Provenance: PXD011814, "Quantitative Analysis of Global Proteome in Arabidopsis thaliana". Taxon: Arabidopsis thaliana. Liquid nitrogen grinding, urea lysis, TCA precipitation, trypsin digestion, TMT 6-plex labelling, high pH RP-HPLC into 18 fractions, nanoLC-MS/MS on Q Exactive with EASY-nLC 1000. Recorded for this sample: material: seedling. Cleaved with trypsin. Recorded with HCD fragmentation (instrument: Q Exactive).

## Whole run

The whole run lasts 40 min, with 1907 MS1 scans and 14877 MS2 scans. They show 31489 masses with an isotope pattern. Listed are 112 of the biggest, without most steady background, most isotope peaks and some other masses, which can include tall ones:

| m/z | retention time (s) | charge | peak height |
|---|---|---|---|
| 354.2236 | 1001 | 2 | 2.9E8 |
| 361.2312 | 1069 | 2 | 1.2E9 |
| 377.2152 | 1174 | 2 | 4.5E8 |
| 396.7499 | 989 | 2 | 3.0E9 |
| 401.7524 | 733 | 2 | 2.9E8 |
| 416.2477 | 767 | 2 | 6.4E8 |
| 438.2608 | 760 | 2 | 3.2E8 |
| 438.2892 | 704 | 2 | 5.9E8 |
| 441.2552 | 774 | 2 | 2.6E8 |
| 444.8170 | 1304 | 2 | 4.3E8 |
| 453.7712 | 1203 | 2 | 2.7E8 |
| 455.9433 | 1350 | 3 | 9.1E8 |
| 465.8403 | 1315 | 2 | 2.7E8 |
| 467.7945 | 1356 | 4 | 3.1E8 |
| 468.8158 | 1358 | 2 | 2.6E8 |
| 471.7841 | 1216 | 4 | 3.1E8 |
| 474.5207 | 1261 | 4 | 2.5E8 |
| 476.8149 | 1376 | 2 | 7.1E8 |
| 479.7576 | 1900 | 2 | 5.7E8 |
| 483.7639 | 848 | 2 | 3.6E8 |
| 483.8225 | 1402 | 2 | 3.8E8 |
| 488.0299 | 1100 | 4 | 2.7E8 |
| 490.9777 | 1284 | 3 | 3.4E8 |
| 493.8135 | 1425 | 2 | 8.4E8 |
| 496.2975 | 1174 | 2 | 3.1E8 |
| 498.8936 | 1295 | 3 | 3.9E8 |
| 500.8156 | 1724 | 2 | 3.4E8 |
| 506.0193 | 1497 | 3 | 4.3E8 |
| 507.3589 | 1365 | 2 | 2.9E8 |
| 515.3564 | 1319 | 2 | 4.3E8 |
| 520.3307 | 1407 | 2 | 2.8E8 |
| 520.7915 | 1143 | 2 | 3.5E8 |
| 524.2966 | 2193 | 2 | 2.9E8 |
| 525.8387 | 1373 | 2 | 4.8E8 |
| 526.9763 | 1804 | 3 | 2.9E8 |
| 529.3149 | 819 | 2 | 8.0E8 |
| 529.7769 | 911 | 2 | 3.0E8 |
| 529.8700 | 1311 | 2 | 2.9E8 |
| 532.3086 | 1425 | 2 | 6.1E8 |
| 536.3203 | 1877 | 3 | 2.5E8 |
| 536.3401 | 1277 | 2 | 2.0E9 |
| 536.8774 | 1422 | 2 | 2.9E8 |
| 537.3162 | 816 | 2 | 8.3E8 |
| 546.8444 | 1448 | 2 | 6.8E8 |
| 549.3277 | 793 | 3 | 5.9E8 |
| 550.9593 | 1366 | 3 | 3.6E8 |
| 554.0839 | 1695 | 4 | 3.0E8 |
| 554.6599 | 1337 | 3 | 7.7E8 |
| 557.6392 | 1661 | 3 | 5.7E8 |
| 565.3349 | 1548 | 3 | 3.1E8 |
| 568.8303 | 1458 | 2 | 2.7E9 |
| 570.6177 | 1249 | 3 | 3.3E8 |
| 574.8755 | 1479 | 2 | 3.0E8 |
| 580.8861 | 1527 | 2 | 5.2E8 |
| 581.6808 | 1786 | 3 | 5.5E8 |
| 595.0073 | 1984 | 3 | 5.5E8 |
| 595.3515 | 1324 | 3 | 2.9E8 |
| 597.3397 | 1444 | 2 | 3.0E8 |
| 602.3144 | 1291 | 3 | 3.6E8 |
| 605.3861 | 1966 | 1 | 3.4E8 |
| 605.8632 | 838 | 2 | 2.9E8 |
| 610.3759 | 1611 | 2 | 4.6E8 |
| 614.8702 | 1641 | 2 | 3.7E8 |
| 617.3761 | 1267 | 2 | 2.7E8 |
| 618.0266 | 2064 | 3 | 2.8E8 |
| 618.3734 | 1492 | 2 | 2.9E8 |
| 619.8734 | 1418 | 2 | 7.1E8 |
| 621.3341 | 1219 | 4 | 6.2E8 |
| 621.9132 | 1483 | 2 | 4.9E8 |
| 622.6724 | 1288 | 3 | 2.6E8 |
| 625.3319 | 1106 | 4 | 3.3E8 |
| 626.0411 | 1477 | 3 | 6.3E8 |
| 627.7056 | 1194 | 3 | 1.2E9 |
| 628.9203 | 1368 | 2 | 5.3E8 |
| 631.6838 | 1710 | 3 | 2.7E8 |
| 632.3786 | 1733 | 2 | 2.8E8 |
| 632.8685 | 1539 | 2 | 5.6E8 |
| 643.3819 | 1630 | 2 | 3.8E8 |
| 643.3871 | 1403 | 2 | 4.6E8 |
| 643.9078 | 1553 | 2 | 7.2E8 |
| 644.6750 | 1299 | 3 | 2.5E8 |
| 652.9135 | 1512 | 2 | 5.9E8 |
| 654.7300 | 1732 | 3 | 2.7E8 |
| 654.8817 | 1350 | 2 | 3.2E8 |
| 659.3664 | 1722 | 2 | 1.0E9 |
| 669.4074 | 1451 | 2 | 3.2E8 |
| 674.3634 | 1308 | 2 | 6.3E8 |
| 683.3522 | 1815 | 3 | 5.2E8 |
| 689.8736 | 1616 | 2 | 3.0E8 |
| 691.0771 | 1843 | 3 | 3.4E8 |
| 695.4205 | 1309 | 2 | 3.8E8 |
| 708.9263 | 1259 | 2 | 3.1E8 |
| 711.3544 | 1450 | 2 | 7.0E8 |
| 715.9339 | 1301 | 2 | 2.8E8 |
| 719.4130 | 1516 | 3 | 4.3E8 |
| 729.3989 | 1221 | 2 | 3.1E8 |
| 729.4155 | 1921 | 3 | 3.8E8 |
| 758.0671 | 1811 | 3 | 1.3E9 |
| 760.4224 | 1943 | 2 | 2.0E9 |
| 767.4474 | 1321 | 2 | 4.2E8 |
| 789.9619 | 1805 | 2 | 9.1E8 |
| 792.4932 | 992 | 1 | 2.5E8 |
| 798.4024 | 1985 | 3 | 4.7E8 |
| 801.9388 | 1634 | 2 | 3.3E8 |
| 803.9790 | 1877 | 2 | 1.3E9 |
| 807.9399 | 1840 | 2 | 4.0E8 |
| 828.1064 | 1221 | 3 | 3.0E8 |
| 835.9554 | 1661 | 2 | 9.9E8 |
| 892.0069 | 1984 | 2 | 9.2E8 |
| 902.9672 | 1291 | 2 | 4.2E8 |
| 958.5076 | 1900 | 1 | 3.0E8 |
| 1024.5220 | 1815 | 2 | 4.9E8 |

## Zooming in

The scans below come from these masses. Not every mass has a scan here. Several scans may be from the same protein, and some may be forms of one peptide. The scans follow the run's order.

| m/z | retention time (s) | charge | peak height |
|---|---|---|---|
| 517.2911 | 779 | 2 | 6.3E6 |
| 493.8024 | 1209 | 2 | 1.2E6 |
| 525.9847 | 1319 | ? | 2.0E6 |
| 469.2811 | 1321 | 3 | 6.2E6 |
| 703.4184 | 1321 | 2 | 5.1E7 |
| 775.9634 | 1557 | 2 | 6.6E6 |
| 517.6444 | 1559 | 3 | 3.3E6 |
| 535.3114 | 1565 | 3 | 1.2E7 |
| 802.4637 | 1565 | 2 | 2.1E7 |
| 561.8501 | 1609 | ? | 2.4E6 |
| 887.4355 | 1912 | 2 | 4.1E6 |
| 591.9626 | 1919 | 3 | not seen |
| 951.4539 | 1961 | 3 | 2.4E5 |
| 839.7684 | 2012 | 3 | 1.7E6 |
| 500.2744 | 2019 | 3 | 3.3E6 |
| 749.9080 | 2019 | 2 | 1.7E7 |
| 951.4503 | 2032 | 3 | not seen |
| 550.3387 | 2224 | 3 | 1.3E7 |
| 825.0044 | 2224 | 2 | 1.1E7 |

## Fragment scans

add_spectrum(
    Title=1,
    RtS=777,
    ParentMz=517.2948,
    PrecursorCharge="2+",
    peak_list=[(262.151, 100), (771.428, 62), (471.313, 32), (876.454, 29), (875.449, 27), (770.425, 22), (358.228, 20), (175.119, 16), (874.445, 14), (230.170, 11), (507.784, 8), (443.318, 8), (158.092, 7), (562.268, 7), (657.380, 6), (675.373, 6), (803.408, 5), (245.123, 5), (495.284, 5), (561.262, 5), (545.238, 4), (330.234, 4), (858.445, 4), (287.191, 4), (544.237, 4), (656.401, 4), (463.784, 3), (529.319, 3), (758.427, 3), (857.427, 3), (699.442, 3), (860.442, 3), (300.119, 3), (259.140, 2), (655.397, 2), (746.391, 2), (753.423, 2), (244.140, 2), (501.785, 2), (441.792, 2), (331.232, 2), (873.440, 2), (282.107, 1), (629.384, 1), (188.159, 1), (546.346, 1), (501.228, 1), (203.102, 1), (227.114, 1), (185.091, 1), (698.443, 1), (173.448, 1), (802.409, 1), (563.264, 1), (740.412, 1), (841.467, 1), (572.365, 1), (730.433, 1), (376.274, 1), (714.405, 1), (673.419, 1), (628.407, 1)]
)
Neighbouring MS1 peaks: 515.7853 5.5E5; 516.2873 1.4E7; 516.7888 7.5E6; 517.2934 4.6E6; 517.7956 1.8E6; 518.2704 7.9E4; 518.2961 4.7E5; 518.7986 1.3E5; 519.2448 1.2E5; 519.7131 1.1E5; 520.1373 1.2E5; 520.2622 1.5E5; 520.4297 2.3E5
Peak annotations: y2 262.15; b6 iso1 771.43; b3 471.31; b6 770.43; b2 358.23; y1 175.12; intact tag 230.17; a3 443.32; y1-NH3 158.09; y5 iso1 562.27; y2-NH3 245.12; y5 561.26; y5-NH3 iso1 545.24; a2 330.23; b1 287.19; y5-NH3 544.24; b5 iso1 656.40; internal PSD 300.12; b5 655.40; y2-H2O 244.14; internal PSD-H2O 282.11; internal PS 185.09
Putative IDs:
#1 [TMT6plex]-GAIPSDSR with an M+2 precursor, probability 90%

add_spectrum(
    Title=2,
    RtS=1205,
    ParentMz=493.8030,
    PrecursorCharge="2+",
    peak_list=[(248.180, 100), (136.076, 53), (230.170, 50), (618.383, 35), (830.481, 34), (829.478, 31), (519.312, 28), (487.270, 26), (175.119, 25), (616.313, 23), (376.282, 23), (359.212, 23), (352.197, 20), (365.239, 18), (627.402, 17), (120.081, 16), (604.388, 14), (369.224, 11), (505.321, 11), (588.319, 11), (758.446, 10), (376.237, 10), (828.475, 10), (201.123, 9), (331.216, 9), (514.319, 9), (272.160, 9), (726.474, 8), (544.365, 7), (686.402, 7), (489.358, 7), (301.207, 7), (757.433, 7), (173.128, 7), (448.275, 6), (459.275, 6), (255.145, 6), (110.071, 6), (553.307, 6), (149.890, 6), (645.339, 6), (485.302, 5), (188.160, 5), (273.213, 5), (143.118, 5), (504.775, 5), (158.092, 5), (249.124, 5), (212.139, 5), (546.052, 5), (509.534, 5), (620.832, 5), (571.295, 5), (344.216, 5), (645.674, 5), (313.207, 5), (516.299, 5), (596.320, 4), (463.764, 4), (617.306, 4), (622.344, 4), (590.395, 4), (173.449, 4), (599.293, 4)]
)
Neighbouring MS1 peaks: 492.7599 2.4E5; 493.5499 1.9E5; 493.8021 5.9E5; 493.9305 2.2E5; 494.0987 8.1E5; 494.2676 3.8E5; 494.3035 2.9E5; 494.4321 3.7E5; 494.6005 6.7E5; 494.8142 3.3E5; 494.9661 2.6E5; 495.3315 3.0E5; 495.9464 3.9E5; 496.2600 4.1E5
Peak annotations: intact tag 230.17; b4 618.38; b3 519.31; y1 175.12; y3-NH3 352.20; imm. F 120.08; y3 369.22; y6 686.40; b1 301.21; b2 448.28; y2-NH3 255.15; a1 273.21; y1-NH3 158.09
Putative IDs:
#1 [TMT6plex]-AFAVPPR, probability 95%

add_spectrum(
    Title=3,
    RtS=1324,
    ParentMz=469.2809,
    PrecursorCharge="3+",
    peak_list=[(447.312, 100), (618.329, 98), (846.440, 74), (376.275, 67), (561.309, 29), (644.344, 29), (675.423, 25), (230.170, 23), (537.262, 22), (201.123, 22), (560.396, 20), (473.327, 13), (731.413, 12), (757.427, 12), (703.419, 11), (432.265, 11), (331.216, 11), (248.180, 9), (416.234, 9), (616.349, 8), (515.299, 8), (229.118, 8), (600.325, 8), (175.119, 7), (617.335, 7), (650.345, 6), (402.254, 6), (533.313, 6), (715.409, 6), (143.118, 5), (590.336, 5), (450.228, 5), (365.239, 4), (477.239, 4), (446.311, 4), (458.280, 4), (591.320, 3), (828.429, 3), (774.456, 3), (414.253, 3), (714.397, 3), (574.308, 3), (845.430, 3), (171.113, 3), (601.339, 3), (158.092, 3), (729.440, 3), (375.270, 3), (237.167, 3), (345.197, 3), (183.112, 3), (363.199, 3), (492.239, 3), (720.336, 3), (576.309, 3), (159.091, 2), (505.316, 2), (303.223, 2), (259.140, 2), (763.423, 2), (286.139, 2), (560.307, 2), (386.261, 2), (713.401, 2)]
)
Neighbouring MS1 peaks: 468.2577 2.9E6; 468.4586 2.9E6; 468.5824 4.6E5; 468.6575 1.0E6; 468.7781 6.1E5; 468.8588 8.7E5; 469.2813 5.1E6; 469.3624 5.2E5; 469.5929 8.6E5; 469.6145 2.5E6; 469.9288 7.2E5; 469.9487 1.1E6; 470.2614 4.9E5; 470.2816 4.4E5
Peak annotations: y2 447.31; b4 618.33; b6 846.44; y1 376.28; b3 561.31; y4 675.42; intact tag 230.17; internal ID-CO 201.12; y3 560.40; b5 731.41; precursor++ 703.42; b2 432.27; b1 331.22; internal ID 229.12; a3 533.31; internal GI-CO 143.12; a4 590.34; b6-H2O 828.43; b2-H2O 414.25; internal GI 171.11; a1 303.22; internal GID 286.14; b5-H2O 713.40
Putative IDs:
#1 [TMT6plex]-TTEGIDLAK[TMT6plex], probability 99%

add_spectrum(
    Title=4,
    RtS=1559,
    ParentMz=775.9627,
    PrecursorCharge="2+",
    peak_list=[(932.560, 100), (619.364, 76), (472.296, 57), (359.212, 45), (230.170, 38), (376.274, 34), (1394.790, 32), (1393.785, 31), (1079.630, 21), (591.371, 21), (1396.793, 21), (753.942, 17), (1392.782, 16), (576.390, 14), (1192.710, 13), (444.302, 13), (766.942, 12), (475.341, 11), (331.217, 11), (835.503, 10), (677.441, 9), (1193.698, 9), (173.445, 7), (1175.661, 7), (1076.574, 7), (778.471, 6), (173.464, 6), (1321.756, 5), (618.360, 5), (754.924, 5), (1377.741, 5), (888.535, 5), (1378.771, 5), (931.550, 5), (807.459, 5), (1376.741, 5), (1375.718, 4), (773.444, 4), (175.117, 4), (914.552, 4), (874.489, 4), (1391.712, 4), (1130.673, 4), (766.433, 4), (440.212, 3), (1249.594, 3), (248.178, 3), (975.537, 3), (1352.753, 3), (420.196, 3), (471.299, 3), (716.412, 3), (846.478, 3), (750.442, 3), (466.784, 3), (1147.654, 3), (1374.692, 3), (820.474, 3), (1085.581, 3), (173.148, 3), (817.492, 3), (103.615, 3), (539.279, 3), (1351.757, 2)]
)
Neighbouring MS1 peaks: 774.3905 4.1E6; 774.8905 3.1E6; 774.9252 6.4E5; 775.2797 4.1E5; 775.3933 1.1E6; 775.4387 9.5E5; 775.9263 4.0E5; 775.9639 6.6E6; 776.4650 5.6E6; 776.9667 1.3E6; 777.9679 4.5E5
Peak annotations: y7 932.56; b3 619.36; b2 472.30; b1 359.21; intact tag 230.17; y1 376.27; y8 1079.63; a3 591.37; y3 576.39; y9 1192.71; a2 444.30; y2 475.34; a1 331.22; y6 835.50; y4 677.44; b9 1175.66; b8 1076.57; b5 773.44; y7-H2O 914.55; b6 874.49; b7 975.54; b4 716.41; y7++ 466.78; a9 1147.65; y6-H2O 817.49
Putative IDs:
#1 [TMT6plex]-ELFPGTTTVK[TMT6plex], probability 99%

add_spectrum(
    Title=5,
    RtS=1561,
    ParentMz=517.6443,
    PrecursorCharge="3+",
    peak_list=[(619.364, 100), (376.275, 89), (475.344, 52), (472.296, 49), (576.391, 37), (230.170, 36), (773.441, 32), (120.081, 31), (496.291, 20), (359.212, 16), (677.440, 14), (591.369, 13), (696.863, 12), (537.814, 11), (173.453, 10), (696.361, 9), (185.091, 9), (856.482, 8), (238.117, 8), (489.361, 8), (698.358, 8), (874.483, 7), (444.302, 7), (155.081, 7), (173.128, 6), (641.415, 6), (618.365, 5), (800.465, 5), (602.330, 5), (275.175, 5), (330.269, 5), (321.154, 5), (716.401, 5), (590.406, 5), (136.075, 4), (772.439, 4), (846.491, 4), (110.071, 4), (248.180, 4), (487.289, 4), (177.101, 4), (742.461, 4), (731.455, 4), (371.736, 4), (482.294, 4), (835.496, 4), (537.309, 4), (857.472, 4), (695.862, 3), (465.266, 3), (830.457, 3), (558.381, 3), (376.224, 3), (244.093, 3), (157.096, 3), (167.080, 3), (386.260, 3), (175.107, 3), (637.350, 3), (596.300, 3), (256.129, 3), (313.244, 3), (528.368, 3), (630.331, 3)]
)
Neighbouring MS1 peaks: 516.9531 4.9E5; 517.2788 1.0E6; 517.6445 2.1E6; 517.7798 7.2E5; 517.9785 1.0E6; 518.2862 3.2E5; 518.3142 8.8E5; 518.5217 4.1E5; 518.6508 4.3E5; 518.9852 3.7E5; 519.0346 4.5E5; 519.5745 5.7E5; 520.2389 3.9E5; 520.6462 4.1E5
Same neutral mass as scan 4, in a different charge state and at about the same time. Shared peaks include scan 4's b2, b3, b5, b6, y1, y2, y3 and y4.
Peak annotations: b3 619.36; y1 376.28; y2 475.34; b2 472.30; y3 576.39; intact tag 230.17; b5 773.44; imm. F 120.08; b1 359.21; y4 677.44; a3 591.37; b6-H2O 856.48; internal PGT-H2O 238.12; b6 874.48; a2 444.30; internal PG 155.08; a6 846.49; y3-H2O 558.38; internal PGT 256.13
Putative IDs:
#1 [TMT6plex]-ELFPGTTTVK[TMT6plex], probability 99%

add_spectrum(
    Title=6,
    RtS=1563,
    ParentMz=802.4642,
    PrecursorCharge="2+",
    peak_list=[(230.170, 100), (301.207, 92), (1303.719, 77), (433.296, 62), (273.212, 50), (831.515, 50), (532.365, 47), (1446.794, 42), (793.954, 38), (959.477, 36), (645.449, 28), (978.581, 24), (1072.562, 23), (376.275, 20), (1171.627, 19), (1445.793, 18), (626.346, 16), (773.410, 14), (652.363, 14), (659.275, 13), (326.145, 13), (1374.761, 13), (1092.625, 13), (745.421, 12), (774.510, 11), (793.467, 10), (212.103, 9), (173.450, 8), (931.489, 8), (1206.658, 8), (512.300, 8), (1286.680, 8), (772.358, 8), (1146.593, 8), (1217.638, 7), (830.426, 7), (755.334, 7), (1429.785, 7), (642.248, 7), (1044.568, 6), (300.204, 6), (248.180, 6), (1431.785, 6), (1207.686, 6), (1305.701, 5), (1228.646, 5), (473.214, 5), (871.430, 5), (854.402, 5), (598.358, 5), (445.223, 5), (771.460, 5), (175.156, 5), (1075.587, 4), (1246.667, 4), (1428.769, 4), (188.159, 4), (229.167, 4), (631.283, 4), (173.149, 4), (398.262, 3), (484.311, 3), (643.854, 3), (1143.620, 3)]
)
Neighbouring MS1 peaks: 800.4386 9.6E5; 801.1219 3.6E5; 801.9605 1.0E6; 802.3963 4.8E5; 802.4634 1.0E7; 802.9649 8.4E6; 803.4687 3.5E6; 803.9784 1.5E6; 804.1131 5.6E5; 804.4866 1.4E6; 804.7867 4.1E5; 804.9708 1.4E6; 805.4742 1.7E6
Peak annotations: intact tag 230.17; b1 301.21; y10 1303.72; y2 433.30; a1 273.21; y6 831.52; y3 532.37; precursor-NH3++ 793.95; b7 959.48; y4 645.45; y7 978.58; b8 1072.56; y1 376.28; b9 1171.63; b4 626.35; b5 773.41; y10++ 652.36; internal PNNFGE 659.28; internal PNN 326.15; y8 1092.63; a5 745.42; internal PN 212.10; a7 931.49; y9 1206.66; b3 512.30; a8 1044.57; b10 1228.65; internal PNNF 473.21; b2 398.26; a3 484.31; y10-NH3++ 643.85
Putative IDs:
#1 [TMT6plex]-APNNFGEIVGK[TMT6plex], probability 99%

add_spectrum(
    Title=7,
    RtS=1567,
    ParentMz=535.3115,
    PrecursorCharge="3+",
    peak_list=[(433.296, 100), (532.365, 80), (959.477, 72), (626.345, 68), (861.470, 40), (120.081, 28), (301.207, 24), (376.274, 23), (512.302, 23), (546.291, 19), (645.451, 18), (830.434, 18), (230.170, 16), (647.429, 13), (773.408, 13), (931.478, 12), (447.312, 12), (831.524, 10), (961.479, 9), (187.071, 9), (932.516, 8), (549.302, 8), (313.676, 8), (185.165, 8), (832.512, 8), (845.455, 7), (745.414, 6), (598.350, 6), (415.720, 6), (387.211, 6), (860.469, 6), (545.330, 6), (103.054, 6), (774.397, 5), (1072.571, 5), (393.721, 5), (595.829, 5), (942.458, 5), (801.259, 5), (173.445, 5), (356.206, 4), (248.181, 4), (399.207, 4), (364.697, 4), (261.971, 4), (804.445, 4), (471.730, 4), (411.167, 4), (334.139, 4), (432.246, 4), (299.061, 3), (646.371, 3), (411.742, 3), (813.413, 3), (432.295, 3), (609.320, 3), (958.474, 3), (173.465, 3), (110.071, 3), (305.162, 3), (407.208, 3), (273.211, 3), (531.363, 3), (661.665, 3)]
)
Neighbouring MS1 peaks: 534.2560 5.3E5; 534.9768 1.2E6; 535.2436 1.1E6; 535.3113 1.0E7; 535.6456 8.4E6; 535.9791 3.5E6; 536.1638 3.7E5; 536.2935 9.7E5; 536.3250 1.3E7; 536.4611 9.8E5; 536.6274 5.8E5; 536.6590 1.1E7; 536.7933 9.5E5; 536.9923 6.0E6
Same neutral mass as scan 6, in a different charge state and at about the same time. The peaks in common include that scan's b3, b4, b5, b7, y1, y2, y3 and y4.
Peak annotations: y2 433.30; y3 532.37; b7 959.48; b4 626.35; imm. F 120.08; b1 301.21; y1 376.27; b3 512.30; y4 645.45; b6 830.43; intact tag 230.17; b5 773.41; a7 931.48; internal GE 187.07; a5 745.41; a4 598.35; b7-NH3 942.46; internal FGE 334.14; b6-NH3 813.41; b4-NH3 609.32; a1 273.21
Putative IDs:
#1 [TMT6plex]-APNNFGEIVGK[TMT6plex], probability 99%

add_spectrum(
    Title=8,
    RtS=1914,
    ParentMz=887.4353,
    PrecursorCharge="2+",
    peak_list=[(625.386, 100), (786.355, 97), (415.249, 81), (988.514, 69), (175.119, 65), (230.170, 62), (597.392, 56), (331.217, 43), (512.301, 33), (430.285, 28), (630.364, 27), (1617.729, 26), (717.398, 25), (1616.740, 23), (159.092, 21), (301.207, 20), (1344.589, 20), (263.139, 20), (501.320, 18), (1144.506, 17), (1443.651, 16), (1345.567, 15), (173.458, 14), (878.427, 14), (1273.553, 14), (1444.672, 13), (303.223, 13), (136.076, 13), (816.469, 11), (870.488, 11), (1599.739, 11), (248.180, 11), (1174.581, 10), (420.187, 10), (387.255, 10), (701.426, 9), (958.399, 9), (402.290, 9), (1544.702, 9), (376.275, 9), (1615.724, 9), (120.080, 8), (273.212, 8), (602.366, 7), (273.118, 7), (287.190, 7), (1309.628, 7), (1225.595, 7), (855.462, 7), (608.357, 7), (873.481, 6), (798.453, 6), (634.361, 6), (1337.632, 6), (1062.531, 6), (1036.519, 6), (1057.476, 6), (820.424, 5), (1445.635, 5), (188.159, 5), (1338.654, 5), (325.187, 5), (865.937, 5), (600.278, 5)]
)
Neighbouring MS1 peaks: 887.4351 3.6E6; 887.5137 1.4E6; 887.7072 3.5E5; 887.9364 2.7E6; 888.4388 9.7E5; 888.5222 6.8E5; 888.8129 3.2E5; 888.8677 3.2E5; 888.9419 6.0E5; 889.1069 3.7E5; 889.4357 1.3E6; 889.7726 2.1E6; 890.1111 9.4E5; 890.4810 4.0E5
Peak annotations: y5 786.36; b8 988.51; y1 175.12; intact tag 230.17; b1 331.22; b2 430.29; b4 630.36; b5 717.40; imm. W 159.09; y11 1344.59; b3 501.32; y9 1144.51; y12 1443.65; precursor-H2O++ 878.43; y10 1273.55; a1 303.22; imm. Y 136.08; b6 816.47; b12 1599.74; b9 1174.58; y3-NH3 420.19; y7 958.40; a2 402.29; imm. F 120.08; a4 602.37; y2-NH3 273.12; b7-H2O 855.46; b7 873.48; b6-H2O 798.45; b10 1337.63; y8 1057.48; y4 600.28
Putative IDs:
#1 [TMT6plex]-TVAESVGDWYFDR, probability 99%

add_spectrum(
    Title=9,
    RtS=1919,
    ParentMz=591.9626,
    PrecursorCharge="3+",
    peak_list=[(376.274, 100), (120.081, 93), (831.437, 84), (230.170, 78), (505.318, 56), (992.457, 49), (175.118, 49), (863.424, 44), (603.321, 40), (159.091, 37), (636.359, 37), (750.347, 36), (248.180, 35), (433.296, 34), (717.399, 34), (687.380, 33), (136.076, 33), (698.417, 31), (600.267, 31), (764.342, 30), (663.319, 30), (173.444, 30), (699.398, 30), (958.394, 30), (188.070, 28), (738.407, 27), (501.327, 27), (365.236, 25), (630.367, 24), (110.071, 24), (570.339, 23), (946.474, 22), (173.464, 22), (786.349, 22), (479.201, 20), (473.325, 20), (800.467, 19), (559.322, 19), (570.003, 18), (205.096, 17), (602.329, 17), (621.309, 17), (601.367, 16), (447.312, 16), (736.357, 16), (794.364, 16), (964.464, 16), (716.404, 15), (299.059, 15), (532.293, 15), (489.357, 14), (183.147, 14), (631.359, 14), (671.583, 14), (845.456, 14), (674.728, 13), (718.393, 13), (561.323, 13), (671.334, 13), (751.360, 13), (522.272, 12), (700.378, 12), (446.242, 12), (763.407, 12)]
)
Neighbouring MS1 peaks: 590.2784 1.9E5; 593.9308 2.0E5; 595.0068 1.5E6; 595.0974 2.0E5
Same neutral mass as scan 8, at another charge and at about the same time. Recurring here: that scan's b3, b4, b5, y1, y4, y5 and y7.
Peak annotations: imm. F 120.08; intact tag 230.17; y1 175.12; imm. W 159.09; b5 717.40; imm. Y 136.08; y4 600.27; b5-H2O 699.40; y7 958.39; b3 501.33; b4 630.37; y5 786.35; a3 473.33
Putative IDs:
#1 [TMT6plex]-TVAESVGDWYFDR, probability 90%

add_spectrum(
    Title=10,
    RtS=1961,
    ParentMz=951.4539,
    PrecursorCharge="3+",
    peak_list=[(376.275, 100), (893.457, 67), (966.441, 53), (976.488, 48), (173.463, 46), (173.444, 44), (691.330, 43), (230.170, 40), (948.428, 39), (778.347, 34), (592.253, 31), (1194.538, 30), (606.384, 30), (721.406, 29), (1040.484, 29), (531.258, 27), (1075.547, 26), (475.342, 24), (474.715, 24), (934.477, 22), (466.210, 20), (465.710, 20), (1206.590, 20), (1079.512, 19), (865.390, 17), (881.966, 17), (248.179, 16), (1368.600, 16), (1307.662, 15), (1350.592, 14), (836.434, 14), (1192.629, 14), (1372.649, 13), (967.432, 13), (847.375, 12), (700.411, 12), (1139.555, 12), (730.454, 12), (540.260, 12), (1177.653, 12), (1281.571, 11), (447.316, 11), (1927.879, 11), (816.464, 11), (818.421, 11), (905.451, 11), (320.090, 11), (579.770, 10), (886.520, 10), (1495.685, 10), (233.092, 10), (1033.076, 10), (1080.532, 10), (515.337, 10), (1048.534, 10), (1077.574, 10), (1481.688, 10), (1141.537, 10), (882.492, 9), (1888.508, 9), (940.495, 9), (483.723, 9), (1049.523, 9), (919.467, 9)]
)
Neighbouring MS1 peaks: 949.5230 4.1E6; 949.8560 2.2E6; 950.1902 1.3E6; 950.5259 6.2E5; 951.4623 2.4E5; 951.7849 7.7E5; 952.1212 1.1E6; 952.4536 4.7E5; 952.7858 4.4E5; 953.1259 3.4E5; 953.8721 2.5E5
Peak annotations: y1 376.28; y6 893.46; b7 966.44; y7-CH4SO 976.49; b4 691.33; intact tag 230.17; b7-H2O 948.43; b5 778.35; b3 592.25; b9 1194.54; y3 606.38; y4 721.41; y7 1040.48; y2 475.34; y9-CH4SO 1206.59; b8 1079.51; b6 865.39; b11 1368.60; b11-H2O 1350.59; y5 836.43; b6-H2O 847.38; y8 1139.56; b10 1281.57; y5-H2O 818.42; internal M[Oxidation]GD 320.09; internal TM 233.09; b12 1481.69
Putative IDs:
#1 [TMT6plex]-C[Carbamidomethyl]SDVSSTIDSSLTMVM[Oxidation]GDDMVK[TMT6plex], probability 99%

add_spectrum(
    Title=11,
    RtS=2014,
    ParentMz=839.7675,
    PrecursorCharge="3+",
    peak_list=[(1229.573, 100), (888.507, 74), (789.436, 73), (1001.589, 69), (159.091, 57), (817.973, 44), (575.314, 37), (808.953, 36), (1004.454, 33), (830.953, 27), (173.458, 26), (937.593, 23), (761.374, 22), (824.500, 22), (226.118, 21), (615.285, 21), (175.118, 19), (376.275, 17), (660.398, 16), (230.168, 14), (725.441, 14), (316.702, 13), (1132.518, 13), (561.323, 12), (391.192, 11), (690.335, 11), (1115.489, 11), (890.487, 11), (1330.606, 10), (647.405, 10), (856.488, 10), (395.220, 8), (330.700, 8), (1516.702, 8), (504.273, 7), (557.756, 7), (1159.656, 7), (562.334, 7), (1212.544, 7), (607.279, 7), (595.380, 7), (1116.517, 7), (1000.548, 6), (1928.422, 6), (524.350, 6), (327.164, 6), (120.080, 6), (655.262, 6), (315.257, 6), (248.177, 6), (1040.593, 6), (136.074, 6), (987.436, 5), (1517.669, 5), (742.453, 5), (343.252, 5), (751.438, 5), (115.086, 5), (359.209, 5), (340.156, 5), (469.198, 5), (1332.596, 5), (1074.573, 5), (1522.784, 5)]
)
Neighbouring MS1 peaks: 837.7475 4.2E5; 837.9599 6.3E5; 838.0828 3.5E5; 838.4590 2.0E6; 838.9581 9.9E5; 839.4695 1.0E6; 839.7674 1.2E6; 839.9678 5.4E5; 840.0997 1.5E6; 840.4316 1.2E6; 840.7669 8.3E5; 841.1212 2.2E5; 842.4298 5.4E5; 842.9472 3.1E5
Peak annotations: y11 1229.57; b6 888.51; b5 789.44; b7 1001.59; imm. W 159.09; y5 575.31; y9 1004.45; b7-CH4SO 937.59; y7 761.37; b6-CH4SO 824.50; internal PQ 226.12; y11++ 615.29; y1 175.12; b4 660.40; intact tag 230.17; b5-CH4SO 725.44; y10 1132.52; b3 561.32; y3 391.19; y6 690.34; y10-NH3 1115.49; y12 1330.61; y13 1516.70; y4 504.27; y10-H2O++ 557.76; y11-NH3 1212.54; internal TPQ 327.16; internal PQNEAD 655.26; a1 315.26; y9-NH3 987.44; b1 343.25
Putative IDs:
#1 [TMT6plex]-IM[Oxidation]AVEVLWTPQNEADALSER, probability 99%

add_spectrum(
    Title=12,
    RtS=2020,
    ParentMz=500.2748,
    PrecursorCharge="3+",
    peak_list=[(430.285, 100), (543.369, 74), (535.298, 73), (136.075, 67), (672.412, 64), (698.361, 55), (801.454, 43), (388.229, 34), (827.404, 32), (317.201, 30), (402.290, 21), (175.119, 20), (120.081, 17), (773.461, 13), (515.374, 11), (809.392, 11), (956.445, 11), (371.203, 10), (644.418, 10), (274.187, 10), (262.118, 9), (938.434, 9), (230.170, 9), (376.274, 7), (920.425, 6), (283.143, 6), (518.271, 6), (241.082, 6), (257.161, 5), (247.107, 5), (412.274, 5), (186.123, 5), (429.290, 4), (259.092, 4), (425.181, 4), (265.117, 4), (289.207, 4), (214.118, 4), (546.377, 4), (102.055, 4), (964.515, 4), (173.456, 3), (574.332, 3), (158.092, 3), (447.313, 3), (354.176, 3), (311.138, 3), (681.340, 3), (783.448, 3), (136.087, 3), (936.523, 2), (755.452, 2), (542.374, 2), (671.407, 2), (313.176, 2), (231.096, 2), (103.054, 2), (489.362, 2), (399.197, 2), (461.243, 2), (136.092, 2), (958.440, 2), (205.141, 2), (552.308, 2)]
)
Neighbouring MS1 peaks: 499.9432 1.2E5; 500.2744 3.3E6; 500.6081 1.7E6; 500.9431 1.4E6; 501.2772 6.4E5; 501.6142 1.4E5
Peak annotations: b2 430.29; b3 543.37; y4 535.30; imm. Y 136.08; b4 672.41; y5 698.36; b5 801.45; y3 388.23; y6 827.40; b1 317.20; a2 402.29; y1 175.12; imm. F 120.08; a5 773.46; a3 515.37; y6-H2O 809.39; y7 956.45; y3-NH3 371.20; a4 644.42; y2 274.19; internal FN 262.12; y7-H2O 938.43; intact tag 230.17; internal YF-CO 283.14; y4-NH3 518.27; internal EE-H2O 241.08; y2-NH3 257.16; b2-H2O 412.27; internal NV-CO 186.12; internal EE 259.09; internal YFN 425.18; a1 289.21; internal NV 214.12; imm. E 102.06; b6 964.52; y1-NH3 158.09; internal YF 311.14; y5-NH3 681.34; b5-H2O 783.45; a6 936.52; internal EE-CO 231.10
Putative IDs:
#1 [TMT6plex]-SLLEEYFNVR, probability 99%

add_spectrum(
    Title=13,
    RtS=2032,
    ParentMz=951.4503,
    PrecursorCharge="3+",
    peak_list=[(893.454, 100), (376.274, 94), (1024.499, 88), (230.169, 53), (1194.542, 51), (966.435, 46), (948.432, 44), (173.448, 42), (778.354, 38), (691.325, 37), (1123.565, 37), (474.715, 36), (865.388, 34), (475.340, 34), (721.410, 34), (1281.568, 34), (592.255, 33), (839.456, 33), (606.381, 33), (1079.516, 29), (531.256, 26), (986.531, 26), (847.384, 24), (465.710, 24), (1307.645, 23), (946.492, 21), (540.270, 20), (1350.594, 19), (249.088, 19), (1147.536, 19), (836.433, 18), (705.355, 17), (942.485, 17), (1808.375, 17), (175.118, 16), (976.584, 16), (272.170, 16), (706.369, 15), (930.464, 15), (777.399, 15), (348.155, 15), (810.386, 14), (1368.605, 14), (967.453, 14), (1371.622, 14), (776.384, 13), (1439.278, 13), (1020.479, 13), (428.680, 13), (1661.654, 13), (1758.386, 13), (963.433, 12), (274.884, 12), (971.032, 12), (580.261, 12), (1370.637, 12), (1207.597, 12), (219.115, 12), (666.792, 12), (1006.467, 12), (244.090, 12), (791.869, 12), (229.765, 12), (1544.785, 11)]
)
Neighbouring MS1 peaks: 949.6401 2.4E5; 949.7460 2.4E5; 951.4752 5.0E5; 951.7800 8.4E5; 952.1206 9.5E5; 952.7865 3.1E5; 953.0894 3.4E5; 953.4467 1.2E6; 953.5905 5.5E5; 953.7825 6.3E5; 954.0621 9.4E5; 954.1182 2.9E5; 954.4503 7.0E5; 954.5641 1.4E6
Same precursor as scan 10. A modification may sit on another residue here, which would move the fragments between the two sites. Recurring here: that scan's b10, b11, y1, y2, y3, y4, y5 and y6.
Peak annotations: y6 893.45; y1 376.27; y7 1024.50; intact tag 230.17; b9 1194.54; b7 966.44; b7-H2O 948.43; b5 778.35; b4 691.33; y8 1123.57; b6 865.39; y2 475.34; y4 721.41; b10 1281.57; b3 592.26; y3 606.38; b8 1079.52; b6-H2O 847.38; y10-CH4SO 1307.65; b11-H2O 1350.59; internal TM[Oxidation] 249.09; y5 836.43; internal TM[Oxidation]V 348.16; b11 1368.61
Putative IDs:
#1 [TMT6plex]-C[Carbamidomethyl]SDVSSTIDSSLTM[Oxidation]VMGDDMVK[TMT6plex], probability 99%

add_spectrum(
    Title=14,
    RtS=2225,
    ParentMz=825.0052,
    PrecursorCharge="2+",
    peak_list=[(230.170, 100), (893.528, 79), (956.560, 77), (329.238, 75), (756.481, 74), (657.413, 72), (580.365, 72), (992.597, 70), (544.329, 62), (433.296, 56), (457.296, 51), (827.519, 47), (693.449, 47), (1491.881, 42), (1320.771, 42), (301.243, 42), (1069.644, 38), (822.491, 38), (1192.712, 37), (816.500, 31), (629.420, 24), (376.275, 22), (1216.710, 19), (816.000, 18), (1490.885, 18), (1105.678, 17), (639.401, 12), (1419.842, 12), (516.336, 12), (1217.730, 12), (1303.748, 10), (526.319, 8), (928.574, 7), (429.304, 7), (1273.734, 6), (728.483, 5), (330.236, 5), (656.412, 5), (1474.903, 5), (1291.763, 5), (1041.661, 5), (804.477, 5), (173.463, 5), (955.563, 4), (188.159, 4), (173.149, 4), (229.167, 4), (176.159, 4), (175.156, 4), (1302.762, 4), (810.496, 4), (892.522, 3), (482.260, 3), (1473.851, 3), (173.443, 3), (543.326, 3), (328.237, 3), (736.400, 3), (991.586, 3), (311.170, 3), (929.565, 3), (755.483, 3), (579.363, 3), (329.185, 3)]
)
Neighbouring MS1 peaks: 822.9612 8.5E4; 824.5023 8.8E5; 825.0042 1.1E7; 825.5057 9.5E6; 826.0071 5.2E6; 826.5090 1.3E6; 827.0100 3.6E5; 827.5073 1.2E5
Peak annotations: intact tag 230.17; y6 893.53; b7 956.56; b1 329.24; b5 756.48; b4 657.41; y3 580.37; y7 992.60; b3 544.33; y2 433.30; b2 457.30; b6 827.52; y4 693.45; y10 1320.77; a1 301.24; b8 1069.64; y5 822.49; y9 1192.71; precursor-H2O++ iso1 816.50; a4 629.42; y1 376.28; b9 1216.71; precursor-H2O++ 816.00; y8 1105.68; b4-H2O 639.40; a3 516.34; y10-NH3 1303.75; b3-H2O 526.32; a2 429.30; b10 1273.73; a5 728.48; y5-H2O 804.48; y10-H2O 1302.76; b6-NH3 810.50
Putative IDs:
#1 [TMT6plex]-VQSIVAEIFGK[TMT6plex], probability 99%

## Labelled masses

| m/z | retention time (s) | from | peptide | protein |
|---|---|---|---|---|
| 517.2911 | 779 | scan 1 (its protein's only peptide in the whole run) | [TMT6plex]-GAIPSDSR with an M+2 precursor | KAB1 (rests on one peptide) |
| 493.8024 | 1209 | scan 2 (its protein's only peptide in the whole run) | [TMT6plex]-AFAVPPR | At1g33170 (or a close relative) (rests on one peptide) |
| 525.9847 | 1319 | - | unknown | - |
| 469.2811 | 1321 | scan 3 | [TMT6plex]-TTEGIDLAK[TMT6plex] | HSP70-10 |
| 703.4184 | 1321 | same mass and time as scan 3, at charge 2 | [TMT6plex]-TTEGIDLAK[TMT6plex] | HSP70-10 |
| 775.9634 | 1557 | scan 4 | [TMT6plex]-ELFPGTTTVK[TMT6plex] | PAE3 |
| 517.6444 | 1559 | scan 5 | [TMT6plex]-ELFPGTTTVK[TMT6plex] | PAE3 |
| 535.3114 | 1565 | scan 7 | [TMT6plex]-APNNFGEIVGK[TMT6plex] | EIF(ISO)4G1 |
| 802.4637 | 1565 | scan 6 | [TMT6plex]-APNNFGEIVGK[TMT6plex] | EIF(ISO)4G1 |
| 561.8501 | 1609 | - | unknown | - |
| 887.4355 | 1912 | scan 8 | [TMT6plex]-TVAESVGDWYFDR | PAE3 |
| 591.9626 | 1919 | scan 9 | [TMT6plex]-TVAESVGDWYFDR | PAE3 |
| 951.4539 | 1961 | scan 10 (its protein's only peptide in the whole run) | [TMT6plex]-C[Carbamidomethyl]SDVSSTIDSSLTMVM[Oxidation]GDDMVK[TMT6plex] | GAPA2 (rests on one peptide) |
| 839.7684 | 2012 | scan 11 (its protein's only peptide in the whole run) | [TMT6plex]-IM[Oxidation]AVEVLWTPQNEADALSER | FLAP1 (rests on one peptide) |
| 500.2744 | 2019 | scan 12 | [TMT6plex]-SLLEEYFNVR | EIF(ISO)4G1 |
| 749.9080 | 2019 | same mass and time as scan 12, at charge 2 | [TMT6plex]-SLLEEYFNVR | EIF(ISO)4G1 |
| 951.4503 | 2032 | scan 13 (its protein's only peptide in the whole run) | [TMT6plex]-C[Carbamidomethyl]SDVSSTIDSSLTM[Oxidation]VMGDDMVK[TMT6plex] | GAPA2 (rests on one peptide) |
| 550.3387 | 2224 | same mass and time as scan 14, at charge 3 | [TMT6plex]-VQSIVAEIFGK[TMT6plex] | HSP70-10 |
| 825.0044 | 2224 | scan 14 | [TMT6plex]-VQSIVAEIFGK[TMT6plex] | HSP70-10 |

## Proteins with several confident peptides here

- Scans 3 and 14: 2 peptides of Heat shock 70 kDa protein 10, mitochondrial (HSP70-10, Q9LDZ0). These scans cover residues 295-303 and 398-408 of its 682 residues.
- Scans 4, 5, 8 and 9: 2 peptides of Pectin acetylesterase 3 (PAE3, O80731). These scans cover residues 213-222 and 382-394 of its 416 residues.
- Scans 6, 7 and 12: 2 peptides of Eukaryotic translation initiation factor isoform 4G-1 (EIF(ISO)4G1, Q93ZT6). These scans cover residues 623-632 and 711-721 of its 780 residues.